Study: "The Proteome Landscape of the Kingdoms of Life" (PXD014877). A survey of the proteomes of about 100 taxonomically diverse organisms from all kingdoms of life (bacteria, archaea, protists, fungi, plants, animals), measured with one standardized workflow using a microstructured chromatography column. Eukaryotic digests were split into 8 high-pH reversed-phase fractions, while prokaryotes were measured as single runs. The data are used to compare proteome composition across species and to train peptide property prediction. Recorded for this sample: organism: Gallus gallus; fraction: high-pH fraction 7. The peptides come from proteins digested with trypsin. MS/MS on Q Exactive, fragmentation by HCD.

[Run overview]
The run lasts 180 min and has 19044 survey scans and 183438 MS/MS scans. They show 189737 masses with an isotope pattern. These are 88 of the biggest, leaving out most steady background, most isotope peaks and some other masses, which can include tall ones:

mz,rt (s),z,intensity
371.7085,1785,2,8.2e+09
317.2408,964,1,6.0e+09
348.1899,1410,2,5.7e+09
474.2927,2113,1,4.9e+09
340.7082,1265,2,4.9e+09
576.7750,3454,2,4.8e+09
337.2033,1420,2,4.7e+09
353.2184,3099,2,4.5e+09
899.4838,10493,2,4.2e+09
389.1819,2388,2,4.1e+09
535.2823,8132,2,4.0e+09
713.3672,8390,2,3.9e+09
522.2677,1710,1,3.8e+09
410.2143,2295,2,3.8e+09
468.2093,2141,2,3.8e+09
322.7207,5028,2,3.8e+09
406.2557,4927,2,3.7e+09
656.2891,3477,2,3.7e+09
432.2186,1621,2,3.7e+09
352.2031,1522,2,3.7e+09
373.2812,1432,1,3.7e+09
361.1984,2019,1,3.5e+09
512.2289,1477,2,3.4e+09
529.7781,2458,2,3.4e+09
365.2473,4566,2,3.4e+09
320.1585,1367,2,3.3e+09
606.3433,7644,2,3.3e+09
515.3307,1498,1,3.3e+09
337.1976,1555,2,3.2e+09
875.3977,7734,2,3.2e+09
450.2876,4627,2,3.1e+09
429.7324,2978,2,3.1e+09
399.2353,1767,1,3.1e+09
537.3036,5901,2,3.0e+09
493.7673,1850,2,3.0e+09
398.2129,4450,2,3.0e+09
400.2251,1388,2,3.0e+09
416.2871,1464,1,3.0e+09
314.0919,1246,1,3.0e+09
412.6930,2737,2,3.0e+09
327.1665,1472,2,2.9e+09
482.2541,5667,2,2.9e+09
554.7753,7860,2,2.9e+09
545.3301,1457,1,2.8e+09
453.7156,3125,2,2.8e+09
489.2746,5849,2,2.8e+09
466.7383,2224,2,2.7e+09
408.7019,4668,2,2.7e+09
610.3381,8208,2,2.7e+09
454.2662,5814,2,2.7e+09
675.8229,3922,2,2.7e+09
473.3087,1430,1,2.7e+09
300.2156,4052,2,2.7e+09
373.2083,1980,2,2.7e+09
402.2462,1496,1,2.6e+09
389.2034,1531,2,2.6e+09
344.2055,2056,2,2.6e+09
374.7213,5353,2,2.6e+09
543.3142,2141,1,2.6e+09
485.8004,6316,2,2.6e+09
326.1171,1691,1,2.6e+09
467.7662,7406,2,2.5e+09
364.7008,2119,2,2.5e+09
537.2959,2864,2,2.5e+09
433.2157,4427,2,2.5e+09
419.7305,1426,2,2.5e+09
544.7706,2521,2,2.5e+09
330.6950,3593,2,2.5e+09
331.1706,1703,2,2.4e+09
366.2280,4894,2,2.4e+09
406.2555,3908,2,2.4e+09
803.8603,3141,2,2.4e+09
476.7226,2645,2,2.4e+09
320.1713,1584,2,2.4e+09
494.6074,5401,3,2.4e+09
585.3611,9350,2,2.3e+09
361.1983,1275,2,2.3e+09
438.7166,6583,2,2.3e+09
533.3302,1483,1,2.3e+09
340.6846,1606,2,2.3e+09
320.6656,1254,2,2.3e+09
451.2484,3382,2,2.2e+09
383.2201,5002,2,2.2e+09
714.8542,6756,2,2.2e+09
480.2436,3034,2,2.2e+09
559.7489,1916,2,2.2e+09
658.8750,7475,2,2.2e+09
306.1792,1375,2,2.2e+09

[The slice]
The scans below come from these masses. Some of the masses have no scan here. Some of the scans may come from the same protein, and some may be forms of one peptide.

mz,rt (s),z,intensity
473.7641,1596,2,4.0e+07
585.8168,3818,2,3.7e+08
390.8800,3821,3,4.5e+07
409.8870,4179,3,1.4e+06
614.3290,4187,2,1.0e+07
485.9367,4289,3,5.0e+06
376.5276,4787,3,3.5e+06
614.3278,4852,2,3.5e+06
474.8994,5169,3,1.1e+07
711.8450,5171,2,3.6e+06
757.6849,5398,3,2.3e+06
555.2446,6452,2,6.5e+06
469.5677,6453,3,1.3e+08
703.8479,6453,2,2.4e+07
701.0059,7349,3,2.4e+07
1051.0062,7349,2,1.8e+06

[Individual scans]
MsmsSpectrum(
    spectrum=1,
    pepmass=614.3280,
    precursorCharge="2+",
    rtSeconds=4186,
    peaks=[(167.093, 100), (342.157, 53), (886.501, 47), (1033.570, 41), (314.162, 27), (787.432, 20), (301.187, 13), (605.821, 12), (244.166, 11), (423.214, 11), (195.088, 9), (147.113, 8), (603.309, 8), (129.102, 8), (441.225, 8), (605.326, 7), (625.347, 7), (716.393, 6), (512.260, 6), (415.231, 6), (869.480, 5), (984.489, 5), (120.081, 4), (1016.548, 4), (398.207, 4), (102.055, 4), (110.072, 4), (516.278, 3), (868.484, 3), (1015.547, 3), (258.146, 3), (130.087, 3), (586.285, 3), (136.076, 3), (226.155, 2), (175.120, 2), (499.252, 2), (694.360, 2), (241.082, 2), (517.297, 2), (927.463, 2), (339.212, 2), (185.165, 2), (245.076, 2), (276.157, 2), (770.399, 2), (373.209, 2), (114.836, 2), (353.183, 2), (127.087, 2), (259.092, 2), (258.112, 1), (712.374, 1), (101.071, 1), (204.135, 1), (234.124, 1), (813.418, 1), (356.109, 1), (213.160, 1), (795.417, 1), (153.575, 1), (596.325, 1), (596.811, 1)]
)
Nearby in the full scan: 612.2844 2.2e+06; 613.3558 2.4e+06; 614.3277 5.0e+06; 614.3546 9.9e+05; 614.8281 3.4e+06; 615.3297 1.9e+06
Matched peaks: 110.072: imm H, 120.081: imm F, 129.102: y1-H2O, 130.087: y1-NH3, 147.113: y1, 167.093: a1, 226.155: y2-H2O, 244.166: y2, 301.187: y3, 314.162: a2, 342.157: b2, 373.209: internal ALST, 398.207: y4-NH3, 415.231: y4, 423.214: b3-H2O, 441.225: b3, 499.252: y5-NH3, 512.260: b4, 516.278: y5, 586.285: y6-NH3, 603.309: y6, 605.326: parent-H2O²⁺, 605.821: parent-NH3²⁺, 625.347: b5, 694.360: b6-H2O, 712.374: b6, 716.393: y7, 770.399: y8-NH3, 787.432: y8, 795.417: b7-H2O, 813.418: b7, 868.484: y9-H2O, 869.480: y9-NH3, 886.501: y9, 927.463: b8, 984.489: b9, 1015.547: y10-H2O, 1016.548: y10-NH3, 1033.570: y10
Proposed peptide: H(cam)FVALSTNGPK
Assignment confidence: 85%
From: Glucose-6-phosphate isomerase (RCJMB04_1c14, Q5ZMU3)

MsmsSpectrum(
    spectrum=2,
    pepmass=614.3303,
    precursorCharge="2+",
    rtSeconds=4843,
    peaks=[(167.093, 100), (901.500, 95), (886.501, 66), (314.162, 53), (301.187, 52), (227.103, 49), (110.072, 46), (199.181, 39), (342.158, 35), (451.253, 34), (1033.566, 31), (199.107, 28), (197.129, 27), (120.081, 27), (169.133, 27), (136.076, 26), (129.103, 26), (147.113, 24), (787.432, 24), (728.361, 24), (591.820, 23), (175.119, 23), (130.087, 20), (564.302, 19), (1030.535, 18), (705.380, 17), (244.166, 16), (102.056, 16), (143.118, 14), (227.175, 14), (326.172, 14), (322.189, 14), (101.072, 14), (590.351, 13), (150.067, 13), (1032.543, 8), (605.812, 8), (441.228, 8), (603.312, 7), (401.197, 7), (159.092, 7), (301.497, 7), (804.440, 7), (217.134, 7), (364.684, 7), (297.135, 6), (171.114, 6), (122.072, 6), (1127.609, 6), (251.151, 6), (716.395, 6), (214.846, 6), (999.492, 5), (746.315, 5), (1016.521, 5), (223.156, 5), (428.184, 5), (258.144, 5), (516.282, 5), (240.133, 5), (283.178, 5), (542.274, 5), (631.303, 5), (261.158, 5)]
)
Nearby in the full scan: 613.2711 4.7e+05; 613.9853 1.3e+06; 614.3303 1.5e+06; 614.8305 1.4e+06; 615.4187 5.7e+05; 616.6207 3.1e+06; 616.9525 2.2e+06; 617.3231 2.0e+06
Same precursor as scan 1, but 11 min later. Recurring here: scan 1's y2, y3, y5, y6, y7, y8, y9 and y10.
Matched peaks: 110.072: imm H, 120.081: imm F, 129.103: y1-H2O, 130.087: y1-NH3, 143.118: internal VA-CO, 147.113: y1, 167.093: a1, 171.114: internal VA, 244.166: y2, 283.178: y3-H2O, 301.187: y3, 314.162: a2, 342.158: b2, 441.228: b3, 516.282: y5, 603.312: y6, 605.812: parent-NH3²⁺, 716.395: y7, 787.432: y8, 886.501: y9, 1033.566: y10
Proposed peptide: H(cam)FVALSTNGPK
Assignment confidence: 55%
Not ruled out: (cam)-HFVALSTNGPK, probability 35%
Same sequence; the site is what is uncertain.
From: Glucose-6-phosphate isomerase (RCJMB04_1c14, Q5ZMU3)

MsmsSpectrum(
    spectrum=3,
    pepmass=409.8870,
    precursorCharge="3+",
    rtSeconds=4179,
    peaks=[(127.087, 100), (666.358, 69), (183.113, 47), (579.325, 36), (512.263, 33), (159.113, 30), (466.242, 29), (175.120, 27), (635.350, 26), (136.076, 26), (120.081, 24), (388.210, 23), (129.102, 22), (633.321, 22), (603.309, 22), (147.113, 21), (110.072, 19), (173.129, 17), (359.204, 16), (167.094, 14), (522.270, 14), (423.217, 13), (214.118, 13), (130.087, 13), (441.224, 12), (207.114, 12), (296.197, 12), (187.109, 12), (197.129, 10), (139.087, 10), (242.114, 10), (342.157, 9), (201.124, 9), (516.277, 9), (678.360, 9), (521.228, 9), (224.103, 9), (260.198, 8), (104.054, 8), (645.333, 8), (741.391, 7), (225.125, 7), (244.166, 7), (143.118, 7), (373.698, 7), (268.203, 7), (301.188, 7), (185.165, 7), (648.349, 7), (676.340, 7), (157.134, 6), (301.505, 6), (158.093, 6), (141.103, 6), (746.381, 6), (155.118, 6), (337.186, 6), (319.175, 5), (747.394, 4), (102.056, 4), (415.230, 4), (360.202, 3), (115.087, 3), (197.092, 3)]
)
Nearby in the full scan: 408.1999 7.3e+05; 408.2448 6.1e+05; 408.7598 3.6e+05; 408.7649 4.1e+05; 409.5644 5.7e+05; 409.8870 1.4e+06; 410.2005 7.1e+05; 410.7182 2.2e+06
The same neutral mass as scan 1, in a different charge state and at about the same time. Recurring here: that scan's b3, b4, y1, y2, y3, y4, y5 and y6.
Matched peaks: 110.072: imm H, 120.081: imm F, 129.102: y1-H2O, 130.087: y1-NH3, 147.113: y1, 167.094: a1, 244.166: y2, 301.188: y3, 342.157: b2, 415.230: y4, 423.217: b3-H2O, 441.224: b3, 512.263: b4, 516.277: y5, 603.309: y6
Proposed peptide: H(cam)FVALSTNGPK
Assignment confidence: 55%
Not ruled out: (cam)-HFVALSTNGPK, probability 20%
Same sequence; the site is what is uncertain.
From: Glucose-6-phosphate isomerase (RCJMB04_1c14, Q5ZMU3), if the peptide is right

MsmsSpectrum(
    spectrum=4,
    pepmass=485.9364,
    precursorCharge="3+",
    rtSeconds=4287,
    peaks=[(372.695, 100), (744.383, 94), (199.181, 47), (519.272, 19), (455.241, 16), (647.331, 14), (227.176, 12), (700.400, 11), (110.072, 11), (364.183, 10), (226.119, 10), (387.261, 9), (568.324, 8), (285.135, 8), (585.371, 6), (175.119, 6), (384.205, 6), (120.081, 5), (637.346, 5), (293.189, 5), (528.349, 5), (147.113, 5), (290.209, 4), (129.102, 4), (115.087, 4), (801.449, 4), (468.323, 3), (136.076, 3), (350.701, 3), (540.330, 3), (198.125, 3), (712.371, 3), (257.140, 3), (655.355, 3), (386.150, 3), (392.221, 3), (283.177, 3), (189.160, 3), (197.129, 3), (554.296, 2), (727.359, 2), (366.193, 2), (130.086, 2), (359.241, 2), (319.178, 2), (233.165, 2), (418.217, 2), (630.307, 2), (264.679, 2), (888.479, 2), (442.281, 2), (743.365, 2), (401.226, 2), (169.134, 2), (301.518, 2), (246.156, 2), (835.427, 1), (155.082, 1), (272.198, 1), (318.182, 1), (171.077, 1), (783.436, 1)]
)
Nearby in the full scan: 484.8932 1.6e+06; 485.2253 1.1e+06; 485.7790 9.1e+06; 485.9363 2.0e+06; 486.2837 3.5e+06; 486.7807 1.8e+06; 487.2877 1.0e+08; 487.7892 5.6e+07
Matched peaks: -
Proposed peptide: no reliable match

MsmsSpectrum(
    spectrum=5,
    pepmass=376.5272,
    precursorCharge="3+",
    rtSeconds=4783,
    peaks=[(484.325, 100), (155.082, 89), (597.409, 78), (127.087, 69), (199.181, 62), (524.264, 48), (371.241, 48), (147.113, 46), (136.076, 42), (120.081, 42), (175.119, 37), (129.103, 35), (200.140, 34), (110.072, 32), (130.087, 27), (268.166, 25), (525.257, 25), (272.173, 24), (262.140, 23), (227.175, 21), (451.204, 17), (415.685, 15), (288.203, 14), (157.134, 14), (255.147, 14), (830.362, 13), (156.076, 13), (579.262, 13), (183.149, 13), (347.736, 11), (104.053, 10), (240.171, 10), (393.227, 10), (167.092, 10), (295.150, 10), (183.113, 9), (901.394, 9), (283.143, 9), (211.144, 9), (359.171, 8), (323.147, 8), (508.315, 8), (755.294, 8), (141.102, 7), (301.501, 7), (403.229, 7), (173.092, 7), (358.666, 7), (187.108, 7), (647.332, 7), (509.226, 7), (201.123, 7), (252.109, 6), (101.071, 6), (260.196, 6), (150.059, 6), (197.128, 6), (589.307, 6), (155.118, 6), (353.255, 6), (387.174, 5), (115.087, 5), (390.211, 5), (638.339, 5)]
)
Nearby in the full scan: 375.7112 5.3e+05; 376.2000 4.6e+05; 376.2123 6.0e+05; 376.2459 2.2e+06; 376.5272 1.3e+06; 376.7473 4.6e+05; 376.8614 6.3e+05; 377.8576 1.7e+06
Matched peaks: 104.053: imm M, 110.072: imm H, 129.103: y1-H2O, 130.087: y1-NH3, 147.113: y1, 199.181: a2, 227.175: b2, 252.109: internal GGH, 262.140: y2, 323.147: internal AGGH, 358.666: y5²⁺, 387.174: y6²⁺, 415.685: y7²⁺, 451.204: y8²⁺, 579.262: y4, 830.362: y7, 901.394: y8
Proposed peptide: LLAGGHWMDK
Assignment confidence: 99%
From: Glucose-6-phosphate isomerase (RCJMB04_1c14, Q5ZMU3)

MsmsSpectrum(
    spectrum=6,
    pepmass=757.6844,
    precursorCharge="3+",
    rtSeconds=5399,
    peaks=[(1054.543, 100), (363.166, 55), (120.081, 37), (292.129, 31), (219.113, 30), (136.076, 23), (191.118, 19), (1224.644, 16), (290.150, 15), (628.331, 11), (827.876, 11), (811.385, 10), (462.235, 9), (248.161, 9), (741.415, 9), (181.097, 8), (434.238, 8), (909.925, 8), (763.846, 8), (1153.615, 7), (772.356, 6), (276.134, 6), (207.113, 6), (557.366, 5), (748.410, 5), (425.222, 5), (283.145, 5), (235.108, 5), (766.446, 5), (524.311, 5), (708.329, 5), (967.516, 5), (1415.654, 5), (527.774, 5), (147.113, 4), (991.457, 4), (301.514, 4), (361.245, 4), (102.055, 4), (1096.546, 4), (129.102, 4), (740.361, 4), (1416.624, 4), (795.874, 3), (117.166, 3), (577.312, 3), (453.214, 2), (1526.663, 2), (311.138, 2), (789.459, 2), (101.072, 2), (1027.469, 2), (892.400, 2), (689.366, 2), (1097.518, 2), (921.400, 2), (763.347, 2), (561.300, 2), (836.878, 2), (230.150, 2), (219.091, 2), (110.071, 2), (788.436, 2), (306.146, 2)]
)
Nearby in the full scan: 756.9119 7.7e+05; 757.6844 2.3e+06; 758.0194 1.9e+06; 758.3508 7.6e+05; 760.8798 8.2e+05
Matched peaks: 101.072: imm Q, 102.055: imm E, 120.081: imm F, 129.102: y1-H2O, 136.076: imm Y, 147.113: y1, 191.118: a2, 219.113: b2, 230.150: y2-H2O, 248.161: y2, 290.150: b3, 306.146: internal AAY, 361.245: y3, 425.222: a4, 453.214: b4, 524.311: y4, 708.329: y12²⁺, 740.361: y13-CH4SO²⁺, 763.347: y13-H2O²⁺, 763.846: y13-NH3²⁺, 766.446: y6, 772.356: y13²⁺, 827.876: y14-NH3²⁺, 909.925: y15²⁺, 967.516: y8, 991.457: y16²⁺, 1415.654: y12
Proposed peptide: FAAYFQQGDM(ox)ESNGK(cam)YITK
Assignment confidence: 75%
From: Glucose-6-phosphate isomerase (RCJMB04_1c14, Q5ZMU3), if the peptide is right

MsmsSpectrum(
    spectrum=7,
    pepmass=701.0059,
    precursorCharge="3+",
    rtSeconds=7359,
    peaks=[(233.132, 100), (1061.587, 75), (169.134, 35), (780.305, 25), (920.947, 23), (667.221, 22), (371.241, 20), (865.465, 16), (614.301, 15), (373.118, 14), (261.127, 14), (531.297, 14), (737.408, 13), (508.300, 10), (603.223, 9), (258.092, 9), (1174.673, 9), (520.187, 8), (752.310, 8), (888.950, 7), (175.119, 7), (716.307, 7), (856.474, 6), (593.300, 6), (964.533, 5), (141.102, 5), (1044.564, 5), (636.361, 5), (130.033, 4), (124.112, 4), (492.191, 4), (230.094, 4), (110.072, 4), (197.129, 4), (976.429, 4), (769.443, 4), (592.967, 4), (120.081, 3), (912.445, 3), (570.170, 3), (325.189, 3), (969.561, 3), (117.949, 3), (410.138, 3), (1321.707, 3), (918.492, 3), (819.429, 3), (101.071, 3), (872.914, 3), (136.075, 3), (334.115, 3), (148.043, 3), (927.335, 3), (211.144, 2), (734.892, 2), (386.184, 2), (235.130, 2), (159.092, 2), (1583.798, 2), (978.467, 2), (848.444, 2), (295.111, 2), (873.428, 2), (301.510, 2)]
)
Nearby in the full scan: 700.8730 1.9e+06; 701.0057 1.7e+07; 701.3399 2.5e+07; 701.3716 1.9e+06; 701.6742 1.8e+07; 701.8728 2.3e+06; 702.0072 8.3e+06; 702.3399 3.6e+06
Matched peaks: 101.071: imm Q, 110.072: imm H, 120.081: imm F, 175.119: y1, 197.129: b2-CH4SO, 211.144: internal IP, 233.132: a2, 258.092: internal PC(cam), 261.127: b2, 295.111: internal FM(ox), 325.189: internal PVQ, 371.241: y3, 373.118: internal PC(cam)D, 410.138: internal DFM(ox), 508.300: y4, 520.187: internal PC(cam)DF, 531.297: y9²⁺, 570.170: internal C(cam)DFM(ox), 614.301: y15³⁺, 636.361: y5, 667.221: internal PC(cam)DFM(ox), 716.307: b6-CH4SO, 734.892: y12²⁺, 737.408: y6, 752.310: a6, 780.305: b6, 848.444: y7-NH3, 865.465: y7, 888.950: y15-CH4SO²⁺, 920.947: y15²⁺, 927.335: b7, 964.533: y8, 976.429: b8-CH4SO, 1044.564: y9-NH3, 1061.587: y9, 1174.673: y10, 1321.707: y11, 1583.798: y13
Proposed peptide: M(ox)IPC(cam)DFM(ox)IPVQTQHPVR
Assignment confidence: 99%
From: Glucose-6-phosphate isomerase (RCJMB04_1c14, Q5ZMU3)

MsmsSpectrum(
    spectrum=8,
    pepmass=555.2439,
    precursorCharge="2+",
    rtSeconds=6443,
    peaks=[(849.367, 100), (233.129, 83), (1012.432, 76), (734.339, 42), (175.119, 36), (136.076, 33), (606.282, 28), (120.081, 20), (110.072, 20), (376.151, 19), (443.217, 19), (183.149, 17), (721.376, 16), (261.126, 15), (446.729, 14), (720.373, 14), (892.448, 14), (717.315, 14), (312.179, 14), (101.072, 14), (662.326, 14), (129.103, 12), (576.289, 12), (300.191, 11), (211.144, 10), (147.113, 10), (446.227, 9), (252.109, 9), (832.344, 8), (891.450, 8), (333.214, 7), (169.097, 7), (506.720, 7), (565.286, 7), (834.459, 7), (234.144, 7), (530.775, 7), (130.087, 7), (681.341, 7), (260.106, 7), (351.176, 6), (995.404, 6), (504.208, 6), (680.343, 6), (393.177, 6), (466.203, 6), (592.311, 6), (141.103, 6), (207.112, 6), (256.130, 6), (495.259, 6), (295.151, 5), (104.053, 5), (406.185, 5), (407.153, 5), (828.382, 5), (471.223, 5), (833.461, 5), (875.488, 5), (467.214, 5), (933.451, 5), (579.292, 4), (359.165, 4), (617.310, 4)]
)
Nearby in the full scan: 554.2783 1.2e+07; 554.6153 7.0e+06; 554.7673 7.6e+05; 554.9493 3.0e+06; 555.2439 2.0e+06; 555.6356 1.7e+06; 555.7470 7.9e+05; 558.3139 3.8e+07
Matched peaks: 101.072: imm Q, 104.053: imm M, 110.072: imm H, 136.076: imm Y, 175.119: y1, 233.129: a2, 261.126: b2, 295.151: y2-NH3, 312.179: y2, 359.165: y5-NH3²⁺, 376.151: b3, 407.153: internal YDQ, 443.217: y3, 504.208: b4, 506.720: y7²⁺, 606.282: y4, 717.315: y5-NH3, 734.339: y5, 832.344: y6-NH3, 849.367: y6, 995.404: y7-NH3, 1012.432: y7
Proposed peptide: PYDQYMHR
Assignment confidence: 99%
From: Glucose-6-phosphate isomerase (RCJMB04_1c14, Q5ZMU3) (or a close relative)

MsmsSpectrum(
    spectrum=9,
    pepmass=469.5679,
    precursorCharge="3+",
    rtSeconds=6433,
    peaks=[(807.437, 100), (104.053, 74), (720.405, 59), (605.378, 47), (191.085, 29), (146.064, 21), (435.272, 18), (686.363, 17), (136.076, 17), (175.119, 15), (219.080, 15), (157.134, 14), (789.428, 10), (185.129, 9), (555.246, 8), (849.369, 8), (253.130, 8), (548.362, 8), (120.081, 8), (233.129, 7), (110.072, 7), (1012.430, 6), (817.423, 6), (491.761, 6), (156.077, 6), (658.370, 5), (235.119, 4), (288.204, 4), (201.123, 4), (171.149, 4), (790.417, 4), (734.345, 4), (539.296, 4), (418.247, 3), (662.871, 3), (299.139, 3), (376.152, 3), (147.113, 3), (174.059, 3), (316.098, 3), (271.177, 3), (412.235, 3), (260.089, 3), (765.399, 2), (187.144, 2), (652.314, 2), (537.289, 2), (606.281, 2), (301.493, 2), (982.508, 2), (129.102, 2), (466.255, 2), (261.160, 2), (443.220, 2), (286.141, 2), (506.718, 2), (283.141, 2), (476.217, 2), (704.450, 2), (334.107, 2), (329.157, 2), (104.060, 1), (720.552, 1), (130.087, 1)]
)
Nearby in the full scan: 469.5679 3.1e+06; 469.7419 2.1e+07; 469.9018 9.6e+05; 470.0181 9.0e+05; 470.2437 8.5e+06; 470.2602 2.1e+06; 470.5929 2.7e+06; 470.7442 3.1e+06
Relative to scan 8, this peptide measures about 297.21 Da heavier. The two peak together, so the shorter may have broken off the longer in the ion source. The peaks in common include scan 8's y1, y3, y4, y5, y6, y7 and y7²⁺.
Matched peaks: 104.053: imm M, 110.072: imm H, 136.076: imm Y, 157.134: a2, 175.119: y1, 185.129: b2, 376.152: internal PYD, 443.220: y3, 506.718: y7²⁺, 555.246: y8²⁺, 606.281: y4, 734.345: y5, 849.369: y6, 1012.430: y7
Proposed peptide: ALLPYDQYMHR
Assignment confidence: 95%
From: Glucose-6-phosphate isomerase (RCJMB04_1c14, Q5ZMU3) (or a close relative)

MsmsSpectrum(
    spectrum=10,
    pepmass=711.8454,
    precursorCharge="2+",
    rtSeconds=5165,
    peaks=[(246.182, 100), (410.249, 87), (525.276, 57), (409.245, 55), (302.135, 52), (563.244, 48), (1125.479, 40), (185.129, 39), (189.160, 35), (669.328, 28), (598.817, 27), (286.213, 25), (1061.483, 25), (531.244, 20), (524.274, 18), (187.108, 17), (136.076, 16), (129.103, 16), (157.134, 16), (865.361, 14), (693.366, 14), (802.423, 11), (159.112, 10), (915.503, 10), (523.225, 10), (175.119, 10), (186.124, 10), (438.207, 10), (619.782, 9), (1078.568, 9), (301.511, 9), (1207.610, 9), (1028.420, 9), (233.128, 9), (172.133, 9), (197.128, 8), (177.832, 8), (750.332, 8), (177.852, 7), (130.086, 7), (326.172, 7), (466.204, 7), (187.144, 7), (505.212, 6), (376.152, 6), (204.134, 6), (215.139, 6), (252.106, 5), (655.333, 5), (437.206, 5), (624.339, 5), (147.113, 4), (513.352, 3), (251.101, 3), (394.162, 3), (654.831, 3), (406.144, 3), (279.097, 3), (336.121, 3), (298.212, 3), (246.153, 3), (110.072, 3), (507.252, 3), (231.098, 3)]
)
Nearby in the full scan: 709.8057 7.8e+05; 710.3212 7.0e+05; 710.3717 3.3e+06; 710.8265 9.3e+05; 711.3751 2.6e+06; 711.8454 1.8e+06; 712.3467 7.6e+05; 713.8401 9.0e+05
Compared with scan 9, the neutral mass is about 15.99 Da heavier. Recurring here: that scan's b2 and y1. Shifted by that mass, divided by the ion's charge: scan 9's y5 to 750.332, y6 to 865.361, y7 to 1028.420, y8²⁺ to 563.244.
Matched peaks: 110.072: imm H, 136.076: imm Y, 157.134: a2, 175.119: y1, 185.129: b2, 298.212: b3, 376.152: internal PYD, 531.244: y8-CH4SO²⁺, 563.244: y8²⁺, 619.782: y9²⁺, 750.332: y5, 865.361: y6, 1028.420: y7, 1061.483: y8-CH4SO, 1125.479: y8
Proposed peptide: ALLPYDQYM(ox)HR
Assignment confidence: 95%
From: Glucose-6-phosphate isomerase (RCJMB04_1c14, Q5ZMU3) (or a close relative)

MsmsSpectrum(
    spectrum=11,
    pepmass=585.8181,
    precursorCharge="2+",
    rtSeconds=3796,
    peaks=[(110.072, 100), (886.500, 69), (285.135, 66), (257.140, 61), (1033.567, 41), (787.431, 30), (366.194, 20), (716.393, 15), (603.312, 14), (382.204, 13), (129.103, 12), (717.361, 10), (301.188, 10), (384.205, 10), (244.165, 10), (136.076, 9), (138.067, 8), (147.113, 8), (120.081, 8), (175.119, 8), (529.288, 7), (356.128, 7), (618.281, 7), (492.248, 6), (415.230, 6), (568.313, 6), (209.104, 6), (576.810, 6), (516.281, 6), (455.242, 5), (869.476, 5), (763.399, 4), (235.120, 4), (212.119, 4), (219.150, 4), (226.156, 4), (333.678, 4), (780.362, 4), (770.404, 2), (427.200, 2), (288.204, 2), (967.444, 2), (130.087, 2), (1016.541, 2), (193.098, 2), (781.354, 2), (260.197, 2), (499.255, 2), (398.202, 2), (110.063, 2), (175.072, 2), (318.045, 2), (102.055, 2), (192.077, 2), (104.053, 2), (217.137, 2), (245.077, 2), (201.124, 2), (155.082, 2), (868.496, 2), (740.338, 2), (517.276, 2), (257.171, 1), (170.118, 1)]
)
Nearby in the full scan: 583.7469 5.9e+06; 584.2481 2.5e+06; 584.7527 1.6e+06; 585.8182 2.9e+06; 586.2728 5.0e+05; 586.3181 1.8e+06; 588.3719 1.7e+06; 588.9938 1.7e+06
Against scan 1, this peptide measures about 57.02 Da lighter. The peaks in common include scan 1's y3, y4, y5, y6, y7, y8, y9 and y10. Moved by the same mass: scan 1's b2 to 285.135, b3 to 384.205, b4 to 455.242.
Matched peaks: 110.072: imm H, 120.081: imm F, 129.103: y1-H2O, 130.087: y1-NH3, 147.113: y1, 155.082: internal GP, 201.124: internal LS, 226.156: y2-H2O, 244.165: y2, 257.140: a2, 285.135: b2, 301.188: y3, 366.194: b3-H2O, 384.205: b3, 398.202: y4-NH3, 415.230: y4, 455.242: b4, 499.255: y5-NH3, 516.281: y5, 576.810: parent-H2O²⁺, 603.312: y6, 716.393: y7, 770.404: y8-NH3, 787.431: y8, 868.496: y9-H2O, 869.476: y9-NH3, 886.500: y9, 1016.541: y10-NH3, 1033.567: y10
Proposed peptide: HFVALSTNGPK
Assignment confidence: 99%
From: Glucose-6-phosphate isomerase (RCJMB04_1c14, Q5ZMU3)

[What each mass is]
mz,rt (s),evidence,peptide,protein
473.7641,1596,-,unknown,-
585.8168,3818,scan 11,HFVALSTNGPK,Glucose-6-phosphate isomerase (Q5ZMU3)
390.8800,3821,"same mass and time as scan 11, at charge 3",HFVALSTNGPK,Glucose-6-phosphate isomerase (Q5ZMU3)
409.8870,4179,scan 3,H(cam)FVALSTNGPK (uncertain),"Glucose-6-phosphate isomerase (Q5ZMU3), if the peptide is right"
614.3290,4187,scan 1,H(cam)FVALSTNGPK,Glucose-6-phosphate isomerase (Q5ZMU3)
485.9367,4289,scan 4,unknown,-
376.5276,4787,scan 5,LLAGGHWMDK,Glucose-6-phosphate isomerase (Q5ZMU3)
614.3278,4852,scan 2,H(cam)FVALSTNGPK (site uncertain),Glucose-6-phosphate isomerase (Q5ZMU3)
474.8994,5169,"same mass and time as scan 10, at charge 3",ALLPYDQYM(ox)HR,Glucose-6-phosphate isomerase (Q5ZMU3) (or a close relative)
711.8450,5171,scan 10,ALLPYDQYM(ox)HR,Glucose-6-phosphate isomerase (Q5ZMU3) (or a close relative)
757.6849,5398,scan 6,FAAYFQQGDM(ox)ESNGK(cam)YITK (uncertain),"Glucose-6-phosphate isomerase (Q5ZMU3), if the peptide is right"
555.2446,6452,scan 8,PYDQYMHR,Glucose-6-phosphate isomerase (Q5ZMU3) (or a close relative)
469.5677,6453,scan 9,ALLPYDQYMHR,Glucose-6-phosphate isomerase (Q5ZMU3) (or a close relative)
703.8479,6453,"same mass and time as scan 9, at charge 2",ALLPYDQYMHR,Glucose-6-phosphate isomerase (Q5ZMU3) (or a close relative)
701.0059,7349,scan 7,M(ox)IPC(cam)DFM(ox)IPVQTQHPVR,Glucose-6-phosphate isomerase (Q5ZMU3)
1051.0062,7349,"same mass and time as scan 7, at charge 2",M(ox)IPC(cam)DFM(ox)IPVQTQHPVR,Glucose-6-phosphate isomerase (Q5ZMU3)

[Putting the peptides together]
- Scans 1, 2, 5, 7, 8, 9, 10 and 11: 5 peptides of Glucose-6-phosphate isomerase (RCJMB04_1c14, Q5ZMU3). These scans cover residues 241-251, 295-304, 336-346 and 400-416 of its 553 residues. 2 of the peptides could also come from a close relative. Scans 3 and 6 may belong here too.